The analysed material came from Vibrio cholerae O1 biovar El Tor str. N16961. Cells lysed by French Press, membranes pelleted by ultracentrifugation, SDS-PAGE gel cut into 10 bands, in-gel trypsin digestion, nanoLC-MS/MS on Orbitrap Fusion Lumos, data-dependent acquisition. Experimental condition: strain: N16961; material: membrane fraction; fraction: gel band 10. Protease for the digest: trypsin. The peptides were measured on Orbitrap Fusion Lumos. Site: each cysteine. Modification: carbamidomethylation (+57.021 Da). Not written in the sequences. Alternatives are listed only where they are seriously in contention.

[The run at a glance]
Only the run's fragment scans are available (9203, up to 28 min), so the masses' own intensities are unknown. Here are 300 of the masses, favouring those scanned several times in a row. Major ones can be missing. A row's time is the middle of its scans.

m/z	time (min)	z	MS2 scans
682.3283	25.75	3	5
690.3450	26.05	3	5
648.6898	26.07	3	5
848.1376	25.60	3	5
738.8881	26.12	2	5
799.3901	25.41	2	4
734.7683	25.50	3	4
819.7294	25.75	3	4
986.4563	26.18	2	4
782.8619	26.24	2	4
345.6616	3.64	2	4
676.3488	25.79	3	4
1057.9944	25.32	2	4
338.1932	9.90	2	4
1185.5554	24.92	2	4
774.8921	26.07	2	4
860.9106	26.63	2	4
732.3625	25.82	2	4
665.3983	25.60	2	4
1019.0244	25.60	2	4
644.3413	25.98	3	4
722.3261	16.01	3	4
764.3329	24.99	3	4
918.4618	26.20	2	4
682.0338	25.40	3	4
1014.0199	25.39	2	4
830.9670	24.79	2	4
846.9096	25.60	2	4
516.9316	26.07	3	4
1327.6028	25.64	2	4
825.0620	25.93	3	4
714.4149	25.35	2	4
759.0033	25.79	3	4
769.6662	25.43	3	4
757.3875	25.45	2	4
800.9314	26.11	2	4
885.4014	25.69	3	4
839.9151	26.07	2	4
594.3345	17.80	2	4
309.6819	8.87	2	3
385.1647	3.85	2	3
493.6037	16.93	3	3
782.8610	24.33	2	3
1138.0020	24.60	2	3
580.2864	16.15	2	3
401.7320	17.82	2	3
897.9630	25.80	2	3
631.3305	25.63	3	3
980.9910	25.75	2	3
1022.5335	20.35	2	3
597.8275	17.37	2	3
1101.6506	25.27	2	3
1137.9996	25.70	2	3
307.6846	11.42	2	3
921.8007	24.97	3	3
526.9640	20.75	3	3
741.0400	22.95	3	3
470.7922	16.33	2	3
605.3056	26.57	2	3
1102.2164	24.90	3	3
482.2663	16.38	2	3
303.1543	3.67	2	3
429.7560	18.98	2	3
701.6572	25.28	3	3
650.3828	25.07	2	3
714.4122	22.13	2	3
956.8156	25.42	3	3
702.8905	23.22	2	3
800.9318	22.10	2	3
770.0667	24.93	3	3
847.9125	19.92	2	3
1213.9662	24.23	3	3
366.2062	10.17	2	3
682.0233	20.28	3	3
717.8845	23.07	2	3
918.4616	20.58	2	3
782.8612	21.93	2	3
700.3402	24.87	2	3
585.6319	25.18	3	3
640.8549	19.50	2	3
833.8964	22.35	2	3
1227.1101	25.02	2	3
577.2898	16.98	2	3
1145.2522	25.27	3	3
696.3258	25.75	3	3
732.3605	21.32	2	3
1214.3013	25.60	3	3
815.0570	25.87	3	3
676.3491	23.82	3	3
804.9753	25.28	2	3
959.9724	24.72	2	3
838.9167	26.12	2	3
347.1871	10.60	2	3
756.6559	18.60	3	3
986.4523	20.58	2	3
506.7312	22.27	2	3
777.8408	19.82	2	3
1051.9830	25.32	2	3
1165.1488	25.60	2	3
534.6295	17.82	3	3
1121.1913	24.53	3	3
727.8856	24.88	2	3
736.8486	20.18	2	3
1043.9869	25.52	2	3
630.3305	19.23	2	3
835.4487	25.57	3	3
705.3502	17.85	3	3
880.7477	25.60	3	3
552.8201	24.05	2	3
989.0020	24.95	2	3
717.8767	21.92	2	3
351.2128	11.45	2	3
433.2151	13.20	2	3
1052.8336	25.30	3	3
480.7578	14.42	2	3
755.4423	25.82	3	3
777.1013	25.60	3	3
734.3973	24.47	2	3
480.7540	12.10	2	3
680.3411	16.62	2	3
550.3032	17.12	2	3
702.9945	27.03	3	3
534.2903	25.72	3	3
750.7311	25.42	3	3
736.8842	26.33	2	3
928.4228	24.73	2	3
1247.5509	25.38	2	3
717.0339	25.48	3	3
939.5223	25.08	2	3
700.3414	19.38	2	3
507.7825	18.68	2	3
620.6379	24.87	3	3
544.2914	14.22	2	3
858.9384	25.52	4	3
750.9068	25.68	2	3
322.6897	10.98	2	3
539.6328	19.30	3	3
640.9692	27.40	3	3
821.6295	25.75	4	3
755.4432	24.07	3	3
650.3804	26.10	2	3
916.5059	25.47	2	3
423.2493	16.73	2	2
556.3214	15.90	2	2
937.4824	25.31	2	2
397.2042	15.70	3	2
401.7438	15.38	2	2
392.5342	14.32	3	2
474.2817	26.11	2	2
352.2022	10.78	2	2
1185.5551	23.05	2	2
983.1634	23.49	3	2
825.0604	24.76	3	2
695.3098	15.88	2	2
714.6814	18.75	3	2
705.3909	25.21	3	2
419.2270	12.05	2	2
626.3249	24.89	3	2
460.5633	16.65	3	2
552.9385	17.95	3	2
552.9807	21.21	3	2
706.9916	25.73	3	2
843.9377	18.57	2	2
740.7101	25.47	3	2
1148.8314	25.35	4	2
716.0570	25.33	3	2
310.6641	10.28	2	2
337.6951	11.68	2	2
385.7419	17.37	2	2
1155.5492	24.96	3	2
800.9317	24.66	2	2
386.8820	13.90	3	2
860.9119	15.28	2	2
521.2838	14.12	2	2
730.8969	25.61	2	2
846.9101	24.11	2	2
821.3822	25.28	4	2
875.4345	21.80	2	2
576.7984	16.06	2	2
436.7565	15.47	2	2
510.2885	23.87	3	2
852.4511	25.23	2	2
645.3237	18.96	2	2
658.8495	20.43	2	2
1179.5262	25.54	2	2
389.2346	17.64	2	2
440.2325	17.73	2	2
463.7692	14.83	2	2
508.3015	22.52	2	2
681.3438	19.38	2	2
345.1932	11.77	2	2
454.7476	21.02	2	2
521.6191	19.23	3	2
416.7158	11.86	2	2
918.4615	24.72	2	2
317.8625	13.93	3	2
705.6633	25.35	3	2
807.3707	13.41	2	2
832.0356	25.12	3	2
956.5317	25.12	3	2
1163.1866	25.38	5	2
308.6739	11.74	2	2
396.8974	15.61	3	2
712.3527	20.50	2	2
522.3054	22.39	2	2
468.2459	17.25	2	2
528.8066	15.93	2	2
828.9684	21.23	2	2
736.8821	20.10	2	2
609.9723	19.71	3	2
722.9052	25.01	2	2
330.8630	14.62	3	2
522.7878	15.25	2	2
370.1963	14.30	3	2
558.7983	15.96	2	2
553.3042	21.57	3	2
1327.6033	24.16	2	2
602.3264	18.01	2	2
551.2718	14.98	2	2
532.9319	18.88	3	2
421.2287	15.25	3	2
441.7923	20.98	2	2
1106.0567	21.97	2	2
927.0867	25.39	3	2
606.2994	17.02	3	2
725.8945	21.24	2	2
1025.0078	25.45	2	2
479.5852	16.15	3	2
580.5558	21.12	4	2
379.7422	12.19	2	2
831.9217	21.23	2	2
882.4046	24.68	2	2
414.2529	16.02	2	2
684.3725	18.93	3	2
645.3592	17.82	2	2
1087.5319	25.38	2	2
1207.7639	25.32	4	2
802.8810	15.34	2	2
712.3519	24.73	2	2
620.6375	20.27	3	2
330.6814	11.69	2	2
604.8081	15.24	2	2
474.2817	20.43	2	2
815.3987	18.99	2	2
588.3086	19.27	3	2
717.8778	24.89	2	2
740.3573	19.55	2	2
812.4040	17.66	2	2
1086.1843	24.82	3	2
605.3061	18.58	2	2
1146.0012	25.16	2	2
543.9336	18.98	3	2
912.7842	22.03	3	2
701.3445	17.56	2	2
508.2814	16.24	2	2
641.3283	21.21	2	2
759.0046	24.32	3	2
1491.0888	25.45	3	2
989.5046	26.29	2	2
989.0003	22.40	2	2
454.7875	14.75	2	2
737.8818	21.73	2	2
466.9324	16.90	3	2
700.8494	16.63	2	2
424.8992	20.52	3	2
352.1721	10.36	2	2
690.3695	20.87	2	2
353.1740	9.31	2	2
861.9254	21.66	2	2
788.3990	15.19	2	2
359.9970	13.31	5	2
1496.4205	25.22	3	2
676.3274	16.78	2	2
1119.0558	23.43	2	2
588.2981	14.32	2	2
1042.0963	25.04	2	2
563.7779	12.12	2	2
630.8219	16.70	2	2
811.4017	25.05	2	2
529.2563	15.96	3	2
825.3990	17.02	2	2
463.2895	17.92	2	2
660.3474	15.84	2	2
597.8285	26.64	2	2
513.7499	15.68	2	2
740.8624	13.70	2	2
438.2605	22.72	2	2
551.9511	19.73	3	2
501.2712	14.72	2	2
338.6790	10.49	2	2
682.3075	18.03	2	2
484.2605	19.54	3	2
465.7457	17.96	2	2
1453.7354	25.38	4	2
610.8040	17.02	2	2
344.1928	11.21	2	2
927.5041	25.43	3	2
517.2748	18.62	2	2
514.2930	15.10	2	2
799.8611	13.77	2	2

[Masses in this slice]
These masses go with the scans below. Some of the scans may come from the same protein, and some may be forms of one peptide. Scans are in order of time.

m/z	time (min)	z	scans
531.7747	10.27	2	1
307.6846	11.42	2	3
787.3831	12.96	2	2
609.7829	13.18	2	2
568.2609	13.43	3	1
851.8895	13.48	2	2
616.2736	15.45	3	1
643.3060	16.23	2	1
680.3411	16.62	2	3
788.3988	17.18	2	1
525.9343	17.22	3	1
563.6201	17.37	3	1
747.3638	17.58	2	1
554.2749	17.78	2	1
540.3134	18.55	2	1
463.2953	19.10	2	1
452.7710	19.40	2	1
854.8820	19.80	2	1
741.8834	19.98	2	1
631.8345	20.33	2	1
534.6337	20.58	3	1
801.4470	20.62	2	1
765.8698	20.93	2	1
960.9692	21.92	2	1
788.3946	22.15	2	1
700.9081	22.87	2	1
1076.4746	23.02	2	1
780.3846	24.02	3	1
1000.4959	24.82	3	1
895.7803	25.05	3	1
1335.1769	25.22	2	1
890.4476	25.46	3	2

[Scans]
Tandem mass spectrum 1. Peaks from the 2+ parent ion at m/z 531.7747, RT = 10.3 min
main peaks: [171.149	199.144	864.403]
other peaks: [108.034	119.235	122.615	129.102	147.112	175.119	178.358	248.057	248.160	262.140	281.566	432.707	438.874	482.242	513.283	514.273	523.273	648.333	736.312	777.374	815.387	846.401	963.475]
Proposed peptide: VVSEDRETK
Confidence in the match: high
Protein: CRM domain-containing protein (VC_0635, Q9KU88)
What each peak is: y1-H2O = 129.102 | y1 = 147.112 | a2 = 171.149 | b2 = 199.144 | y2 = 248.160 | y7²⁺ = 432.707 | y8²⁺ = 482.242 | y5 = 648.333 | y6 = 777.374 | b7 = 815.387 | y7-H2O = 846.401 | y7 = 864.403 | y8 = 963.475

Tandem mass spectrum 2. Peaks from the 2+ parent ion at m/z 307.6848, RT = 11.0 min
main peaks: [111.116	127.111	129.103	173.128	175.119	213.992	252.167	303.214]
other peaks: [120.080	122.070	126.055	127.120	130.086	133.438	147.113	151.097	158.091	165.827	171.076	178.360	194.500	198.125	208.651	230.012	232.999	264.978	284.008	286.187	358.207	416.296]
Proposed peptide: unidentified

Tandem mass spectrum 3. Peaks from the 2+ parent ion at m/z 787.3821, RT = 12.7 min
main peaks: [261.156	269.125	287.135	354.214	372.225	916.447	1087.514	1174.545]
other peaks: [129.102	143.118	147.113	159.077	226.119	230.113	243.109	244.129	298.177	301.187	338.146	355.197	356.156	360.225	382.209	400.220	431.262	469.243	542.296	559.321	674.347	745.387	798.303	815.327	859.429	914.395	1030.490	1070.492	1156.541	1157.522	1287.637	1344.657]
Proposed peptide: AGTGISGNGNADQAVNK
Confidence in the match: high
Protein: Maltoporin (lamB, Q56652)
What each peak is: y1-H2O = 129.102 | y1 = 147.113 | GT internal = 159.077 | b3 = 230.113 | GNA internal = 243.109 | y2-NH3 = 244.129 | y2 = 261.156 | b4-H2O = 269.125 | b4 = 287.135 | y3 = 360.225 | a5 = 372.225 | b5-H2O = 382.209 | b5 = 400.220 | y4 = 431.262 | b6-H2O = 469.243 | y5-NH3 = 542.296 | y5 = 559.321 | y6 = 674.347 | y7 = 745.387 | y8 = 859.429 | y9 = 916.447 | y10 = 1030.490 | y11-NH3 = 1070.492 | y11 = 1087.514 | y12-H2O = 1156.541 | y12-NH3 = 1157.522 | y12 = 1174.545 | y13 = 1287.637 | y14 = 1344.657

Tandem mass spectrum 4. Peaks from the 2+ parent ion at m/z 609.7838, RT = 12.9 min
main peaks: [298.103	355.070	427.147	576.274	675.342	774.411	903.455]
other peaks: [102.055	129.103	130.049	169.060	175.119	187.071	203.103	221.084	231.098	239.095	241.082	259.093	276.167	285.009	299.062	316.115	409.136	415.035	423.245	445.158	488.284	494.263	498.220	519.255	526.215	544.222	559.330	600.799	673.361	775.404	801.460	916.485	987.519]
Proposed peptide: EGEEVVGNETR
Confidence in the match: high
Protein: Protein RecA (recA, P45383)
What each peak is: a1 = 102.055 | b2-H2O = 169.060 | y1 = 175.119 | b2 = 187.071 | ET-CO internal = 203.103 | ET internal = 231.098 | EE-H2O internal = 241.082 | EE internal = 259.093 | y2 = 276.167 | b3-H2O = 298.103 | b3 = 316.115 | b4-H2O = 427.147 | b4 = 445.158 | y4 = 519.255 | b5-H2O = 526.215 | b5 = 544.222 | y5 = 576.274 | y6 = 675.342 | y7 = 774.411 | y8 = 903.455

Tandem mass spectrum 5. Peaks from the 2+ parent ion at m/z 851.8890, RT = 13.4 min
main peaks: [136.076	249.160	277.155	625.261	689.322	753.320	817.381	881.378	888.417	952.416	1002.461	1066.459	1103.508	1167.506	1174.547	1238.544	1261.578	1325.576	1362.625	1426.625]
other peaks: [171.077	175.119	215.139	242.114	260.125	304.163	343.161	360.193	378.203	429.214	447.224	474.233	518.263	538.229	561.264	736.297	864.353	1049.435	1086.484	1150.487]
Proposed peptide: YLTSATNAQQSSM[Oxidation]ER
Confidence in the match: high
Protein: Flagellin C (flaC, P0C6C5)
What each peak is: immonium Y = 136.076 | y1 = 175.119 | LT internal = 215.139 | TSA-H2O internal = 242.114 | a2 = 249.160 | TSA internal = 260.125 | b2 = 277.155 | y2 = 304.163 | b3-H2O = 360.193 | b3 = 378.203 | b4-H2O = 447.224 | y4-CH4SO = 474.233 | b5-H2O = 518.263 | y4 = 538.229 | y5-CH4SO = 561.264 | y5 = 625.261 | y6-CH4SO = 689.322 | y6-NH3 = 736.297 | y6 = 753.320 | y7-CH4SO = 817.381 | y7-NH3 = 864.353 | y7 = 881.378 | y8-CH4SO = 888.417 | y8 = 952.416 | y9-CH4SO = 1002.461 | y9-NH3 = 1049.435 | y9 = 1066.459 | y10-CH4SO = 1103.508 | y10-NH3 = 1150.487 | y10 = 1167.506 | y11-CH4SO = 1174.547 | y11 = 1238.544 | y12-CH4SO = 1261.578 | y12 = 1325.576 | y13-CH4SO = 1362.625 | y13 = 1426.625

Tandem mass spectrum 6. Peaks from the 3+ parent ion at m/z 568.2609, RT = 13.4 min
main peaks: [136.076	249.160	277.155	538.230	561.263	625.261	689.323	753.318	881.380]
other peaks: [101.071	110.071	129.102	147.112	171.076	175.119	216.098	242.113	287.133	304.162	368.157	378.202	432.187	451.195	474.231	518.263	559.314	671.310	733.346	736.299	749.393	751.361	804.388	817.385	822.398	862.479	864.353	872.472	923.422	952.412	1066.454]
Same neutral mass as scan 5, at another charge and at about the same time. Shared peaks include that scan's y1, y2, y4, y5, y6, y7, y8 and y9.
Proposed peptide: YLTSATNAQQSSM[Oxidation]ER
Confidence in the match: high
Protein: Flagellin C (flaC, P0C6C5)
What each peak is: immonium Q = 101.071 | immonium Y = 136.076 | y1 = 175.119 | TN internal = 216.098 | a2 = 249.160 | b2 = 277.155 | y2-NH3 = 287.133 | y2 = 304.162 | y6-H2O²⁺ = 368.157 | b3 = 378.202 | y7-H2O²⁺ = 432.187 | y3 = 451.195 | y4-CH4SO = 474.231 | b5-H2O = 518.263 | y4 = 538.230 | y5-CH4SO = 561.263 | y5 = 625.261 | y6-CH4SO = 689.323 | b7-H2O = 733.346 | y6-NH3 = 736.299 | b7 = 751.361 | y6 = 753.318 | b8-H2O = 804.388 | b8 = 822.398 | y7-NH3 = 864.353 | y7 = 881.380 | y8 = 952.412 | y9 = 1066.454

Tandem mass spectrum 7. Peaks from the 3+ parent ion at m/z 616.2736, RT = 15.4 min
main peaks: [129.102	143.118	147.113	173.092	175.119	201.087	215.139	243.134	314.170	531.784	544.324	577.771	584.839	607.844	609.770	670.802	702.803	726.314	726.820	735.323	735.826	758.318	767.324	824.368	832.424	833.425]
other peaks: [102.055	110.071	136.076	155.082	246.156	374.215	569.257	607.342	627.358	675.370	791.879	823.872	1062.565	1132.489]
Proposed peptide: AEIEGEM[Oxidation]GDSHMGLQAR
Confidence in the match: fairly high
Other possibilities: AEIEGEMGDSHM[Oxidation]GLQAR - very low
Protein: Protein RecA (recA, P45383)
What each peak is (best match): immonium E = 102.055 | immonium H = 110.071 | a2 = 173.092 | y1 = 175.119 | b2 = 201.087 | EI-CO internal = 215.139 | EI internal = 243.134 | y2 = 246.156 | b3 = 314.170 | y3 = 374.215 | y5 = 544.324 | y11-CH4SO²⁺ = 577.771 | y11²⁺ = 609.770 | y13-CH4SO²⁺ = 670.802 | y6 = 675.370 | y13²⁺ = 702.803 | y14-CH4SO²⁺ = 735.323 | y14-CH4SO²⁺ isotope = 735.826 | y14-H2O²⁺ = 758.318 | y14²⁺ = 767.324 | y15²⁺ = 823.872 | y15²⁺ isotope = 824.368

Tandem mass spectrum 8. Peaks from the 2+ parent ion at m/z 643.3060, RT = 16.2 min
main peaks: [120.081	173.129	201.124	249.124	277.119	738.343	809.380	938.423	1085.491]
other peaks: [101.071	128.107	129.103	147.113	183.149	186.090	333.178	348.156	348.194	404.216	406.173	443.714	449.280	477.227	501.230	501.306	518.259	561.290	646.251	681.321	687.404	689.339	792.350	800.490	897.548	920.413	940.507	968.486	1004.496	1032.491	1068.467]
Proposed peptide: TVFEAGYNAGEK
Confidence in the match: high
Protein: Maltoporin (lamB, Q56652)
What each peak is: immonium F = 120.081 | y1-H2O = 129.103 | y1 = 147.113 | a2 = 173.129 | b2 = 201.124 | FE-CO internal = 249.124 | FE internal = 277.119 | y3 = 333.178 | FEA internal = 348.156 | b3 = 348.194 | y4 = 404.216 | AGYN internal = 406.173 | y5-NH3 = 501.230 | y5 = 518.259 | y6 = 681.321 | y7 = 738.343 | y8-NH3 = 792.350 | y8 = 809.380 | y9-H2O = 920.413 | y9 = 938.423 | y10-NH3 = 1068.467 | y10 = 1085.491
Likely co-fragmented peptide: RGM[Oxidation]TVQNTGAPISVPVGTK (3+), giving y5 = 501.306 | y7 = 687.404 | b6 = 689.339 | y8 = 800.490 | y9 = 897.548 | b10 = 1032.491

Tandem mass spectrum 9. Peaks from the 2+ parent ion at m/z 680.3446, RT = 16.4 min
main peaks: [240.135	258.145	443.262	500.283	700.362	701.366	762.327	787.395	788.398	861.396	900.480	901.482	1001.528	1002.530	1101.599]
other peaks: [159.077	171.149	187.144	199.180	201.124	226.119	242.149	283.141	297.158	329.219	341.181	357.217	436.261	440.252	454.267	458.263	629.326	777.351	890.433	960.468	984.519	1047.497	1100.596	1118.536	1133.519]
Proposed peptide: AGIASVVPNDSSDK
Confidence in the match: fairly high
Protein: Outer membrane protein W (ompW, P17266)
What each peak is: b3 = 242.149 | y7 = 762.327 | y8 = 861.396 | y9 = 960.468 | y10 = 1047.497 | y11 = 1118.536

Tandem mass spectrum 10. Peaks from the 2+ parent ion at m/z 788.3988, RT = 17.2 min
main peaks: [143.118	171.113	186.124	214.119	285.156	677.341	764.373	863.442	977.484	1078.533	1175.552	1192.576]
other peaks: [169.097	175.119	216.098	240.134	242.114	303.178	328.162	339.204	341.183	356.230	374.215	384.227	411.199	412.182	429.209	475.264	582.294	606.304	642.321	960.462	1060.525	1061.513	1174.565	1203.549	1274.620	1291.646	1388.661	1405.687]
Proposed peptide: AVNVNTNVSAMTAQR
Confidence in the match: high
Protein: Flagellin C (flaC, P0C6C5)
What each peak is: a2 = 143.118 | b2 = 171.113 | y1 = 175.119 | VN-CO internal = 186.124 | VN internal = 214.119 | NT internal = 216.098 | b3 = 285.156 | y2 = 303.178 | NVN internal = 328.162 | a4 = 356.230 | y3 = 374.215 | b4 = 384.227 | NVNT internal = 429.209 | y4 = 475.264 | b6-NH3 = 582.294 | y5 = 606.304 | y6 = 677.341 | y7 = 764.373 | y8 = 863.442 | y9-NH3 = 960.462 | y9 = 977.484 | y10-H2O = 1060.525 | y10-NH3 = 1061.513 | y10 = 1078.533 | y11-H2O = 1174.565 | y11-NH3 = 1175.552 | y11 = 1192.576 | y12-NH3 = 1274.620 | y12 = 1291.646 | y13-NH3 = 1388.661 | y13 = 1405.687

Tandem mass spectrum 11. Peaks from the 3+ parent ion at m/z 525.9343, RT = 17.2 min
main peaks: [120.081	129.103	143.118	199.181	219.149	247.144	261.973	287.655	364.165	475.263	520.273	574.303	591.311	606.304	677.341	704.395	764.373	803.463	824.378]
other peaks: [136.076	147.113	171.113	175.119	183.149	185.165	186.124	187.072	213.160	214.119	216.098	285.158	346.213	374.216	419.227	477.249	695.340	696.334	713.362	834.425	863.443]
The same neutral mass as scan 10, in a different charge state and at about the same time. Shared peaks include scan 10's b3, y1, y3, y4, y5, y6, y7 and y8.
Proposed peptide: AVNVNTNVSAMTAQR
Confidence in the match: high
Protein: Flagellin C (flaC, P0C6C5)
What each peak is: a2 = 143.118 | b2 = 171.113 | y1 = 175.119 | b3 = 285.158 | y3 = 374.216 | y4 = 475.263 | y5 = 606.304 | y6 = 677.341 | b7-NH3 = 696.334 | b7 = 713.362 | y7 = 764.373 | y8 = 863.443
Likely co-fragmented peptide: FVVLATGGASK (2+), giving y1 = 147.113 | b2 = 247.144 | b3 = 346.213 | y5 = 419.227 | y6 = 520.273 | y7 = 591.311 | y8 = 704.395 | y9 = 803.463

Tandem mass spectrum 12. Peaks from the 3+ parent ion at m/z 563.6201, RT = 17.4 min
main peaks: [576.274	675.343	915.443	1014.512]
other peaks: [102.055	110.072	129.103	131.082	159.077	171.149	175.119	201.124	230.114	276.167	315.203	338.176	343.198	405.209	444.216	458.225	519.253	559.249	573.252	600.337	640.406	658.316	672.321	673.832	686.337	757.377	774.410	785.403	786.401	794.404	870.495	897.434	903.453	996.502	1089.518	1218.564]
Relative to scan 4, the neutral mass is about 470.29 Da heavier. Recurring here: that scan's y1, y2, y4, y5, y6, y7 and y8. Shifted by that mass: scan 4's b3 to 786.401 (b8 here), b4 to 915.443 (b9 here), b5 to 1014.512 (b10 here).
Proposed peptide: TGAIKEGEEVVGNETR
Confidence in the match: high
Protein: Protein RecA (recA, P45383)
What each peak is: immonium E = 102.055 | a2 = 131.082 | b2 = 159.077 | y1 = 175.119 | b3 = 230.114 | y2 = 276.167 | a4 = 315.203 | y6²⁺ = 338.176 | b4 = 343.198 | y3 = 405.209 | b9²⁺ = 458.225 | y4 = 519.253 | y5-NH3 = 559.249 | y5 = 576.274 | b6 = 600.337 | y6-NH3 = 658.316 | y12²⁺ = 673.832 | y6 = 675.343 | y7 = 774.410 | y15-H2O²⁺ = 785.403 | b8 = 786.401 | y15²⁺ = 794.404 | b9-H2O = 897.434 | y8 = 903.453 | b9 = 915.443 | b10-H2O = 996.502 | b10 = 1014.512 | y10 = 1089.518 | y11 = 1218.564

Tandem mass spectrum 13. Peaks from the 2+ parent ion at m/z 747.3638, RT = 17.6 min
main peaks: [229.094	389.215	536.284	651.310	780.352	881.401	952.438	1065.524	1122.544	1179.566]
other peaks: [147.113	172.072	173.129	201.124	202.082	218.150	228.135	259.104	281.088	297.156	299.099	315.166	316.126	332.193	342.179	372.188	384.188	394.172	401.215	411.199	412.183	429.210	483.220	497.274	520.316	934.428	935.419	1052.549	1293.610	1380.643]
Proposed peptide: ISNGGLATEDFGNAK
Confidence in the match: high
Protein: Maltoporin (lamB, Q56652)
What each peak is: y1 = 147.113 | NG internal = 172.072 | a2 = 173.129 | b2 = 201.124 | SN internal = 202.082 | y2 = 218.150 | GGL internal = 228.135 | NGG internal = 229.094 | SNG internal = 259.104 | b3-H2O = 297.156 | b3 = 315.166 | SNGG internal = 316.126 | y3 = 332.193 | NGGL internal = 342.179 | b4 = 372.188 | y4 = 389.215 | a5 = 401.215 | b5-H2O = 411.199 | b5-NH3 = 412.183 | b5 = 429.210 | y5 = 536.284 | y6 = 651.310 | y7 = 780.352 | y8 = 881.401 | y9-H2O = 934.428 | y9-NH3 = 935.419 | y9 = 952.438 | y10 = 1065.524 | y11 = 1122.544 | y12 = 1179.566 | y13 = 1293.610 | y14 = 1380.643

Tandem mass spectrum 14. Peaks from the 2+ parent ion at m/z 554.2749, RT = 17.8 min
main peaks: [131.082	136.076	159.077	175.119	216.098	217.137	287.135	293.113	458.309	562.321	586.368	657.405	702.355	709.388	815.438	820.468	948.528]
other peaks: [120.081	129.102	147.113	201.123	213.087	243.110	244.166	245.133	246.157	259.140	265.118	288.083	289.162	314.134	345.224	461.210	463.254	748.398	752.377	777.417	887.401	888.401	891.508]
Proposed peptide: YELGAIGDNR
Confidence in the match: fairly high
Protein: Outer membrane protein beta-barrel domain-containing protein (VC_A0195, Q9KMX1)
What each peak is: immonium Y = 136.076 | y1 = 175.119 | a2 = 265.118 | y2 = 289.162 | b2 = 293.113 | y4 = 461.210 | y7 = 702.355 | y8 = 815.438
Likely co-fragmented peptide: SAGAYAQLVAR (2+), giving b2 = 159.077 | b3 = 216.098 | y2 = 246.157 | b4 = 287.135 | y3 = 345.224 | y4 = 458.309 | y5 = 586.368 | y6 = 657.405 | y7 = 820.468 | y8 = 891.508 | y9 = 948.528

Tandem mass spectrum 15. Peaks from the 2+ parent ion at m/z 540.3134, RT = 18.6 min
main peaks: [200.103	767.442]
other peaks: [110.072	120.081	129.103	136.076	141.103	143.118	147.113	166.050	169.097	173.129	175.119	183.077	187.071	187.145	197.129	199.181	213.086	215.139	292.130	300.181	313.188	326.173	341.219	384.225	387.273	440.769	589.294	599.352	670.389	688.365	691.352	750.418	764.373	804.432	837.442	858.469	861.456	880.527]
Proposed peptide: AQIPAPDLVR
Confidence in the match: high
Protein: Guanylate cyclase-related protein (VC_A0720, Q9KLM3)
What each peak is: PA-CO internal = 141.103 | PA internal = 169.097 | y1 = 175.119 | b2-NH3 = 183.077 | b2 = 200.103 | PD internal = 213.086 | y5²⁺ = 300.181 | b3 = 313.188 | PDL internal = 326.173 | y7²⁺ = 384.225 | y3 = 387.273 | y8²⁺ = 440.769 | y5 = 599.352 | y6 = 670.389 | y7-NH3 = 750.418 | y7 = 767.442 | y8 = 880.527

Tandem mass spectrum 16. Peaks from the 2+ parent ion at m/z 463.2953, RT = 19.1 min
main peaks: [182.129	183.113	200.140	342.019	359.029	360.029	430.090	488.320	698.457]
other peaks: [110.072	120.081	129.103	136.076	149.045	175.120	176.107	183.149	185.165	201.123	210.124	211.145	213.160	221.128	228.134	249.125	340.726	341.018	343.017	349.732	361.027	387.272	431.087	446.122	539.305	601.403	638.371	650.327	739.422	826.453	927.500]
Proposed peptide: QVPLTVLR
Confidence in the match: high
Protein: DNA-binding protein H-NS-like N-terminal domain-containing protein (VC_0070, Q9KVR9)
What each peak is: y1 = 175.120 | a2 = 200.140 | b2-H2O = 210.124 | b2 = 228.134 | y6-H2O²⁺ = 340.726 | y6²⁺ = 349.732 | y3 = 387.272 | y4 = 488.320 | y5 = 601.403 | y6 = 698.457
Likely co-fragmented peptide: IVFTTSTVGHIGR (3+), giving b2 = 213.160 | y5 = 539.305 | y6 = 638.371 | y7 = 739.422 | y8 = 826.453 | y9 = 927.500

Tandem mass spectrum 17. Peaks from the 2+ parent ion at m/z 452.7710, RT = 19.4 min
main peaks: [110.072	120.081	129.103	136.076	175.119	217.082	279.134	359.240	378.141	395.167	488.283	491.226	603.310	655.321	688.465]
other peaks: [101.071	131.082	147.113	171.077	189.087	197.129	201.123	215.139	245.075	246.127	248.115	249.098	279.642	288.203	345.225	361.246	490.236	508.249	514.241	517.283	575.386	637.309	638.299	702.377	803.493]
Proposed peptide: TDLTITLK
Confidence in the match: fairly high
Protein: Flagellin C (flaC, P0C6C5)
What each peak is: y1-H2O = 129.103 | y1 = 147.113 | a2 = 189.087 | b2 = 217.082 | y3 = 361.246 | y5 = 575.386 | y6 = 688.465 | y7 = 803.493
Likely co-fragmented peptide: QHEIFVDEALR (3+), giving y1 = 175.119 | y2 = 288.203 | y3 = 359.240 | b3 = 395.167 | y4 = 488.283 | y5 = 603.310 | b5 = 655.321

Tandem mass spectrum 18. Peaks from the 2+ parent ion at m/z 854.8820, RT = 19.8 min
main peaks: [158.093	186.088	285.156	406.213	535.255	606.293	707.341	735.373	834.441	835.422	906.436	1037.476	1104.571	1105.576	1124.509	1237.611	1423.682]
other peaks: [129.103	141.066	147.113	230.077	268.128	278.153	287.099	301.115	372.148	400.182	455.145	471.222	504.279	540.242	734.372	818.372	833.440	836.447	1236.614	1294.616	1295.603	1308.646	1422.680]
Proposed peptide: NANDGISMAQTAEGAMK
Confidence in the match: high
Protein: Flagellin C (flaC, P0C6C5)
What each peak is: y1-H2O = 129.103 | y1 = 147.113 | a2 = 158.093 | b2 = 186.088 | ND internal = 230.077 | y2 = 278.153 | NDG internal = 287.099 | AND internal = 301.115 | NDGI internal = 400.182 | y4 = 406.213 | y5 = 535.255 | y6 = 606.293 | y7 = 707.341 | y8-NH3 = 818.372 | y9 = 906.436 | y10 = 1037.476 | y11 = 1124.509 | y13 = 1294.616

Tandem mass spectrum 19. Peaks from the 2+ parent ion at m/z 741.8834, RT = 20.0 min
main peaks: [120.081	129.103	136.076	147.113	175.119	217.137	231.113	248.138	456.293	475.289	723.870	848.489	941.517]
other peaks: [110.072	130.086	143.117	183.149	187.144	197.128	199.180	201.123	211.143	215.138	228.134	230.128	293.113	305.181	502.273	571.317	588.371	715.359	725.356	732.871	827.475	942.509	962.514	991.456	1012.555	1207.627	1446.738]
Proposed peptide: QFSGTNPYIGIGTK
Confidence in the match: high
Protein: Outer membrane protein beta-barrel domain-containing protein (VC_A0195, Q9KMX1)
What each peak is: immonium F = 120.081 | y1-H2O = 129.103 | y1-NH3 = 130.086 | immonium Y = 136.076 | y1 = 147.113 | GIG internal = 228.134 | a2 = 248.138 | y3 = 305.181 | y5 = 475.289 | y6 = 588.371 | precursor-H2O²⁺ = 732.871 | y8 = 848.489 | b9-NH3 = 991.456 | y12 = 1207.627

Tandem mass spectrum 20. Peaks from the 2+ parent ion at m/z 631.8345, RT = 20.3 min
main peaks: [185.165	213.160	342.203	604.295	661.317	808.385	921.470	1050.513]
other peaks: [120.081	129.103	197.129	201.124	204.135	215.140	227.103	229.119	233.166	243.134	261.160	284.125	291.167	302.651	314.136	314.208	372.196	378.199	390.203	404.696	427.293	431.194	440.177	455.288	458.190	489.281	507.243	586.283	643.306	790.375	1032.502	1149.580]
Proposed peptide: IVEIFGPESSGK
Confidence in the match: high
Protein: Protein RecA (recA, P45383)
What each peak is: immonium F = 120.081 | y1-H2O = 129.103 | a2 = 185.165 | VE-CO internal = 201.124 | y2 = 204.135 | b2 = 213.160 | EI-CO internal = 215.140 | PE internal = 227.103 | VE internal = 229.119 | IF-CO internal = 233.166 | EI internal = 243.134 | IF internal = 261.160 | GPE internal = 284.125 | y3 = 291.167 | y6²⁺ = 302.651 | PES internal = 314.136 | a3 = 314.208 | b3 = 342.203 | EIF-H2O internal = 372.196 | y4 = 378.199 | EIF internal = 390.203 | y8²⁺ = 404.696 | a4 = 427.293 | FGPE internal = 431.194 | b4 = 455.288 | PESSG internal = 458.190 | y5 = 507.243 | y6-H2O = 586.283 | y6 = 604.295 | y7-H2O = 643.306 | y7 = 661.317 | y8-H2O = 790.375 | y8 = 808.385 | y9 = 921.470 | y10-H2O = 1032.502 | y10 = 1050.513 | y11 = 1149.580

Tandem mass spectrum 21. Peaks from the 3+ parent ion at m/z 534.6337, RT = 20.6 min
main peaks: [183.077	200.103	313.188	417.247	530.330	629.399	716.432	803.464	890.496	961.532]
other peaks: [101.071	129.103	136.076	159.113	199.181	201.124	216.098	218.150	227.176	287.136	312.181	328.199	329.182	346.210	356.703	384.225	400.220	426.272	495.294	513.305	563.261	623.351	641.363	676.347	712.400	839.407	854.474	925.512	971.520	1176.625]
Proposed peptide: AQILSQASSSVLAQAK
Confidence in the match: high
Protein: Flagellin C (flaC, P0C6C5)
What each peak is: immonium Q = 101.071 | y1-H2O = 129.103 | b2-NH3 = 183.077 | IL-CO internal = 199.181 | b2 = 200.103 | y2-NH3 = 201.124 | SQ internal = 216.098 | y2 = 218.150 | IL internal = 227.176 | SQA internal = 287.136 | b3 = 313.188 | y3-H2O = 328.199 | y3-NH3 = 329.182 | y3 = 346.210 | LAQA internal = 384.225 | y4-NH3 = 400.220 | y4 = 417.247 | b4 = 426.272 | b5-H2O = 495.294 | b5 = 513.305 | y5 = 530.330 | b6-H2O = 623.351 | y6 = 629.399 | b6 = 641.363 | b7 = 712.400 | y7 = 716.432 | y8 = 803.464 | y9 = 890.496 | y10 = 961.532 | y12 = 1176.625

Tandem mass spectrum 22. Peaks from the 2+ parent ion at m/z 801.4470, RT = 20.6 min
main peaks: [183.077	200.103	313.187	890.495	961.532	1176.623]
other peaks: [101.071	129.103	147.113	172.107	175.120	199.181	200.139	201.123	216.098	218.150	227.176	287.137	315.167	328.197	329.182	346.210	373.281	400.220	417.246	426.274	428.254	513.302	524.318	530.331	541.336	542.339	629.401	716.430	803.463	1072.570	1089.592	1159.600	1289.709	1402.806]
Same neutral mass as scan 21, at another charge and at about the same time. Shared peaks include scan 21's y4, y5, y6, y7, y8, y9, y10 and y12.
Proposed peptide: AQILSQASSSVLAQAK
Confidence in the match: high
Protein: Flagellin C (flaC, P0C6C5)
What each peak is: immonium Q = 101.071 | y1-H2O = 129.103 | y1 = 147.113 | a2 = 172.107 | b2-NH3 = 183.077 | IL-CO internal = 199.181 | b2 = 200.103 | y2-H2O = 200.139 | y2-NH3 = 201.123 | SQ internal = 216.098 | y2 = 218.150 | IL internal = 227.176 | SQA internal = 287.137 | b3 = 313.187 | y3-H2O = 328.197 | y3-NH3 = 329.182 | y3 = 346.210 | y4-NH3 = 400.220 | y4 = 417.246 | b4 = 426.274 | b5 = 513.302 | y5 = 530.331 | y6 = 629.401 | y7 = 716.430 | y8 = 803.463 | y9 = 890.495 | y10 = 961.532 | b11 = 1072.570 | y11 = 1089.592 | y12-NH3 = 1159.600 | y12 = 1176.623 | y13 = 1289.709

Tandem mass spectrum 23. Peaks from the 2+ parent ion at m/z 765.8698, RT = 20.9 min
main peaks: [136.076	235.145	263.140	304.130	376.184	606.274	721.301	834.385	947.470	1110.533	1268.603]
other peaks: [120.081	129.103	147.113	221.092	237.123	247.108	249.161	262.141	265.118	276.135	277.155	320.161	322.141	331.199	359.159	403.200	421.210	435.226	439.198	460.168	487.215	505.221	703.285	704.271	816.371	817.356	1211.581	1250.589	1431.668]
Proposed peptide: VYGTYLLDTENDK
Confidence in the match: high
Protein: Maltoporin (lamB, Q56652)
What each peak is: y1-H2O = 129.103 | immonium Y = 136.076 | y1 = 147.113 | YG internal = 221.092 | a2 = 235.145 | TY-CO internal = 237.123 | TY-H2O internal = 247.108 | YL-CO internal = 249.161 | y2 = 262.141 | b2 = 263.140 | TY internal = 265.118 | YL internal = 277.155 | YGT-H2O internal = 304.130 | b3 = 320.161 | YGT internal = 322.141 | y3-NH3 = 359.159 | y3 = 376.184 | b4-H2O = 403.200 | b4 = 421.210 | GTYL internal = 435.226 | DTEN internal = 460.168 | y4-H2O = 487.215 | y4 = 505.221 | y5 = 606.274 | y6-H2O = 703.285 | y6-NH3 = 704.271 | y6 = 721.301 | y7-H2O = 816.371 | y7-NH3 = 817.356 | y7 = 834.385 | y8 = 947.470 | y9 = 1110.533 | y10 = 1211.581 | y11-H2O = 1250.589 | y11 = 1268.603 | y12 = 1431.668

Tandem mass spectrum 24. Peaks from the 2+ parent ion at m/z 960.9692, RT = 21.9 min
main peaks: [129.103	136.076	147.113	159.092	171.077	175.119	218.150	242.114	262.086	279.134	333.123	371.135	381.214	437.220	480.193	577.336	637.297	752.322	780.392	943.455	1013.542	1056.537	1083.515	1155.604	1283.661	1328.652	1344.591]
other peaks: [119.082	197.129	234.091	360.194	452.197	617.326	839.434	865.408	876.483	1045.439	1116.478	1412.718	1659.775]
Proposed peptide: TCAFIDAEHALDPVYAK
Confidence in the match: fairly high
Protein: Protein RecA (recA, P45383)
What each peak is: y1-H2O = 129.103 | immonium Y = 136.076 | y1 = 147.113 | PV internal = 197.129 | y2 = 218.150 | a2 = 234.091 | b2 = 262.086 | b3 = 333.123 | PVY internal = 360.194 | y3 = 381.214 | a4 = 452.197 | b4 = 480.193 | y5 = 577.336 | y8 = 876.483 | y9 = 1013.542 | b9 = 1045.439 | b10 = 1116.478 | y12 = 1328.652 | b12 = 1344.591

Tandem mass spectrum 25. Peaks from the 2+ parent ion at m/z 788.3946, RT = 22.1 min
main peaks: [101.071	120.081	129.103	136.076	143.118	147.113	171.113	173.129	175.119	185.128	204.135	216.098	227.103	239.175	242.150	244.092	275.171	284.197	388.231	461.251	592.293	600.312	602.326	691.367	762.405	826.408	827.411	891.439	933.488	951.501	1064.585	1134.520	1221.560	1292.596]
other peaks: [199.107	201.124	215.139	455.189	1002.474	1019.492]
Proposed peptide: GLLASDQEAVMWAGK
Confidence in the match: high
Protein: Maltoporin (lamB, Q56652)
What each peak is: immonium Q = 101.071 | y1-H2O = 129.103 | a2 = 143.118 | y1 = 147.113 | b2 = 171.113 | LA internal = 185.128 | y2 = 204.135 | DQ-CO internal = 216.098 | DQ internal = 244.092 | y3 = 275.171 | b3 = 284.197 | y4 = 461.251 | y5 = 592.293 | y6 = 691.367 | y7 = 762.405 | y8 = 891.439 | y9-NH3 = 1002.474 | y9 = 1019.492 | y10 = 1134.520 | y11 = 1221.560 | y12 = 1292.596

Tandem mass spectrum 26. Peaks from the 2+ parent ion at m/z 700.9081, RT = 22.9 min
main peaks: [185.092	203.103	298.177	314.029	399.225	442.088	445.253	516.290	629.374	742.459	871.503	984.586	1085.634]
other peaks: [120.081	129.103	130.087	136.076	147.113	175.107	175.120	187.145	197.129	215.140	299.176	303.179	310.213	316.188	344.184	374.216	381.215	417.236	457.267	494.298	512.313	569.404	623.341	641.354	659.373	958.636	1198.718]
Proposed peptide: TTLTLELIAAAQR
Confidence in the match: high
Protein: Protein RecA (recA, P45383)
What each peak is: a2 = 175.107 | y1 = 175.120 | b2-H2O = 185.092 | TL-CO internal = 187.145 | TL-H2O internal = 197.129 | b2 = 203.103 | TL internal = 215.140 | b3-H2O = 298.177 | y2 = 303.179 | b3 = 316.188 | TLE internal = 344.184 | y3 = 374.216 | b4-H2O = 399.225 | b4 = 417.236 | y4 = 445.253 | LTLE internal = 457.267 | b5-H2O = 512.313 | y5 = 516.290 | y6 = 629.374 | b6-H2O = 641.354 | y7 = 742.459 | y8 = 871.503 | y9 = 984.586 | y10 = 1085.634 | y11 = 1198.718

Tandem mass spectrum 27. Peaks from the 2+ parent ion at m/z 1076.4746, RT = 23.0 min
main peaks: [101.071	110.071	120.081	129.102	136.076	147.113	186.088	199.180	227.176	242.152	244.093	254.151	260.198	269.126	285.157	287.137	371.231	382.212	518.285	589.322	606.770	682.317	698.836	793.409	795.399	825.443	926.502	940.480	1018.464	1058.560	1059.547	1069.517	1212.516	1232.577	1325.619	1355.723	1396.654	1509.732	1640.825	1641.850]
Proposed peptide: LGNENDNYYEFGFAEELK
Confidence in the match: high
Protein: Maltoporin (lamB, Q56652)
What each peak is: immonium F = 120.081 | y1-H2O = 129.102 | immonium Y = 136.076 | y1 = 147.113 | y2 = 260.198 | b3 = 285.157 | y3-H2O = 371.231 | y4 = 518.285 | y5 = 589.322 | y7 = 793.409 | y8 = 940.480 | y9 = 1069.517 | y10 = 1232.577

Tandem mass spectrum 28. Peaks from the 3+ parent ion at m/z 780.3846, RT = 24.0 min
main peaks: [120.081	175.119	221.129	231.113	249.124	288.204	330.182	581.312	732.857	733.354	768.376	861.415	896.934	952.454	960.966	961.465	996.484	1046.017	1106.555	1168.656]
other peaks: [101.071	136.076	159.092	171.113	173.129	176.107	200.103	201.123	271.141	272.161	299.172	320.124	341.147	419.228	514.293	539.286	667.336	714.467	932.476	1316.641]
Proposed peptide: FTVAQAWAMGDSFWARPELR
Confidence in the match: high
Protein: Maltoporin (lamB, Q56652)
What each peak is: immonium Q = 101.071 | immonium F = 120.081 | immonium W = 159.092 | VA internal = 171.113 | TV-CO internal = 173.129 | y1 = 175.119 | AQ internal = 200.103 | TV internal = 201.123 | a2 = 221.129 | b2-H2O = 231.113 | b2 = 249.124 | AQA internal = 271.141 | TVA internal = 272.161 | y2 = 288.204 | VAQ internal = 299.172 | b3-H2O = 330.182 | b4 = 419.228 | y9²⁺ = 581.312 | y11²⁺ = 667.336 | y12²⁺ = 732.857 | y12²⁺ isotope = 733.354 | y13²⁺ = 768.376 | y14²⁺ = 861.415 | y15²⁺ = 896.934 | y16-NH3²⁺ = 952.454 | y16²⁺ = 960.966 | y16²⁺ isotope = 961.465 | y17²⁺ = 996.484 | y18²⁺ = 1046.017 | y11-NH3 = 1316.641

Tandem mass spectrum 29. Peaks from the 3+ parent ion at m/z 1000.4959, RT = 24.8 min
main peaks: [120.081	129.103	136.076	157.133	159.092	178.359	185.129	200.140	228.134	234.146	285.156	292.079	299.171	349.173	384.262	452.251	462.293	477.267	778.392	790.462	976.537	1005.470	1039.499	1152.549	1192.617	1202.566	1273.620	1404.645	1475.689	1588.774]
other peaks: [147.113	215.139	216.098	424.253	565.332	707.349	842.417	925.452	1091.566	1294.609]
Proposed peptide: LANIGLWENASLELAMAYNFATEKDSK
Confidence in the match: high
Protein: Maltoporin (lamB, Q56652)
What each peak is: immonium F = 120.081 | y1-H2O = 129.103 | immonium Y = 136.076 | y1 = 147.113 | a2 = 157.133 | immonium W = 159.092 | b2 = 185.129 | NI-CO internal = 200.140 | NI internal = 228.134 | y2 = 234.146 | NIG internal = 285.156 | b3 = 299.171 | y3 = 349.173 | b5-NH3 = 452.251 | y4 = 477.267 | b6-NH3 = 565.332 | y6 = 707.349 | y7 = 778.392 | y8 = 925.452 | y9 = 1039.499 | b11-NH3 = 1152.549 | y10 = 1202.566 | y11 = 1273.620 | y23²⁺ = 1294.609 | y12 = 1404.645 | y13 = 1475.689 | y14 = 1588.774

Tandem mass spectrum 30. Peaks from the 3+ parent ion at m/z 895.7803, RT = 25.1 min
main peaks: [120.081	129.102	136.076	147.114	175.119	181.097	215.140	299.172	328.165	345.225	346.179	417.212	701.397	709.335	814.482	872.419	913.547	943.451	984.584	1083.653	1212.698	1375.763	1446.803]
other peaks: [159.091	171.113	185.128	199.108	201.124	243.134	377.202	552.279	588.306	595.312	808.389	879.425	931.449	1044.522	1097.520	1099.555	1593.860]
Relative to scan 29, this peptide measures about 314.15 Da lighter. Shared peaks include scan 29's b2, b3 and y1.
Proposed peptide: LANIGLWENASLELAM[Oxidation]AYNFATEK
Confidence in the match: fairly high
Protein: Maltoporin (lamB, Q56652)
What each peak is: immonium F = 120.081 | y1-H2O = 129.102 | immonium Y = 136.076 | y1 = 147.114 | immonium W = 159.091 | b2 = 185.128 | b3 = 299.172 | y6-H2O²⁺ = 346.179 | y3 = 377.202 | y5 = 595.312 | y7 = 872.419 | y8 = 943.451

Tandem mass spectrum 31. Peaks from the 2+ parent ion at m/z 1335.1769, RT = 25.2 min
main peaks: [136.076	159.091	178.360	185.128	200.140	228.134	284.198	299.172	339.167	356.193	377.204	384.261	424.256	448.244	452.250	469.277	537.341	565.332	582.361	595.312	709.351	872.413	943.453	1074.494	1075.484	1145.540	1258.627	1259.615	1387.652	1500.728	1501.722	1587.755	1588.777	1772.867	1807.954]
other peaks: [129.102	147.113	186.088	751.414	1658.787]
Relative to scan 30, the neutral mass is about 15.98 Da lighter. Recurring here: scan 30's b2, b3, y1, y3, y5, y7 and y8.
Proposed peptide: LANIGLWENASLELAMAYNFATEK
Confidence in the match: fairly high
Protein: Maltoporin (lamB, Q56652)
What each peak is: y1-H2O = 129.102 | immonium Y = 136.076 | y1 = 147.113 | immonium W = 159.091 | b2 = 185.128 | AN internal = 186.088 | NI-CO internal = 200.140 | NI internal = 228.134 | IGL internal = 284.198 | b3 = 299.172 | ANIG internal = 356.193 | y3 = 377.204 | y4 = 448.244 | b5-NH3 = 452.250 | b5 = 469.277 | b6-NH3 = 565.332 | b6 = 582.361 | y5 = 595.312 | y6 = 709.351 | b7-NH3 = 751.414 | y7 = 872.413 | y8 = 943.453 | y9 = 1074.494 | y10 = 1145.540 | y11 = 1258.627 | y12 = 1387.652 | y13 = 1500.728 | y13 isotope = 1501.722 | y14 = 1587.755 | y15 = 1658.787 | y16 = 1772.867

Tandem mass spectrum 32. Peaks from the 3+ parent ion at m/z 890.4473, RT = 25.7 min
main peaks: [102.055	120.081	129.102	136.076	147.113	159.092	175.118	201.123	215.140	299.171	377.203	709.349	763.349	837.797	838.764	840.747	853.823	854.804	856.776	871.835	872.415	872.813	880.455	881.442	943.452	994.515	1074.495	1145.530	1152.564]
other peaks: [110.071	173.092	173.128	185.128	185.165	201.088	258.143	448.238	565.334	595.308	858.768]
The same neutral mass as scan 31, at another charge. The peaks in common include scan 31's y3, y4, y5, y6, y7, y8, y9 and y10.
Proposed peptide: LANIGLWENASLELAMAYNFATEK
Confidence in the match: fairly high
Protein: Maltoporin (lamB, Q56652)
What each peak is: immonium E = 102.055 | immonium F = 120.081 | y1-H2O = 129.102 | immonium Y = 136.076 | y1 = 147.113 | immonium W = 159.092 | AT internal = 173.092 | SL-CO internal = 173.128 | b2 = 185.128 | SL internal = 201.123 | y2-H2O = 258.143 | b3 = 299.171 | y3 = 377.203 | y4 = 448.238 | b6-NH3 = 565.334 | y5 = 595.308 | y6 = 709.349 | y7 = 872.415 | b8-NH3 = 880.455 | y8 = 943.452 | y9 = 1074.495 | y10 = 1145.530 | b11-NH3 = 1152.564

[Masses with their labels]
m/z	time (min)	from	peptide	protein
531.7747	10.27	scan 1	VVSEDRETK	CRM domain-containing protein (Q9KU88)
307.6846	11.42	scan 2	unlabelled	-
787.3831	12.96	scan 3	AGTGISGNGNADQAVNK	lamB
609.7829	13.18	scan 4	EGEEVVGNETR	recA
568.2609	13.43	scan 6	YLTSATNAQQSSM[Oxidation]ER	flaC
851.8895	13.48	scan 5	YLTSATNAQQSSM[Oxidation]ER	flaC
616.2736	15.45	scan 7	AEIEGEM[Oxidation]GDSHMGLQAR (site uncertain)	recA
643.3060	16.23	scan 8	TVFEAGYNAGEK	lamB
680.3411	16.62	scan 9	AGIASVVPNDSSDK	ompW
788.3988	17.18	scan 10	AVNVNTNVSAMTAQR	flaC
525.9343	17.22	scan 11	AVNVNTNVSAMTAQR	flaC
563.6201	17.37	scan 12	TGAIKEGEEVVGNETR	recA
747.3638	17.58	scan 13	ISNGGLATEDFGNAK	lamB
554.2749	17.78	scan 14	YELGAIGDNR	Outer membrane protein beta-barrel domain-containing protein (Q9KMX1)
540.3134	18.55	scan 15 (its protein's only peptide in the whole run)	AQIPAPDLVR	Guanylate cyclase-related protein (Q9KLM3) (rests on one peptide)
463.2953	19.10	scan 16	QVPLTVLR	DNA-binding protein H-NS-like N-terminal domain-containing protein (Q9KVR9)
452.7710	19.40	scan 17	TDLTITLK	flaC
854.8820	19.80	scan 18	NANDGISMAQTAEGAMK	flaC
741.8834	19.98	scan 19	QFSGTNPYIGIGTK	Outer membrane protein beta-barrel domain-containing protein (Q9KMX1)
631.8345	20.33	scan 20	IVEIFGPESSGK	recA
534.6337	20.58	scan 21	AQILSQASSSVLAQAK	flaC
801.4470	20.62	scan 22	AQILSQASSSVLAQAK	flaC
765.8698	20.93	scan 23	VYGTYLLDTENDK	lamB
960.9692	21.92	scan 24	TCAFIDAEHALDPVYAK	recA
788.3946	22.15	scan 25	GLLASDQEAVMWAGK	lamB
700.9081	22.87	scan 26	TTLTLELIAAAQR	recA
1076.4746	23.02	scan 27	LGNENDNYYEFGFAEELK	lamB
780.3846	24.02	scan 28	FTVAQAWAMGDSFWARPELR	lamB
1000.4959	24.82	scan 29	LANIGLWENASLELAMAYNFATEKDSK	lamB
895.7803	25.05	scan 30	LANIGLWENASLELAM[Oxidation]AYNFATEK	lamB
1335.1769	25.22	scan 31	LANIGLWENASLELAMAYNFATEK	lamB
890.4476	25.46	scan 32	LANIGLWENASLELAMAYNFATEK	lamB

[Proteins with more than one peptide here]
- Scans 3, 8, 13, 23, 25, 27, 28, 29, 30, 31 and 32: 9 peptides of Maltoporin (lamB, Q56652). These scans cover residues 31-47, 53-70, 108-122, 179-205 and 334-393 of its 412 residues.
- Scans 4, 7, 12, 20, 24 and 26: 6 peptides of Protein RecA (recA, P45383). These scans cover residues 60-84, 88-104, 152-168 and 227-242 of its 354 residues.
- Scans 5, 6, 10, 11, 17, 18, 21 and 22: 5 peptides of Flagellin C (flaC, P0C6C5). These scans cover residues 2-31, 67-83, 193-200 and 351-366 of its 377 residues.
- Scans 14 and 19: 2 peptides of Outer membrane protein beta-barrel domain-containing protein (VC_A0195, Q9KMX1). These scans cover residues 122-145 of its 182 residues.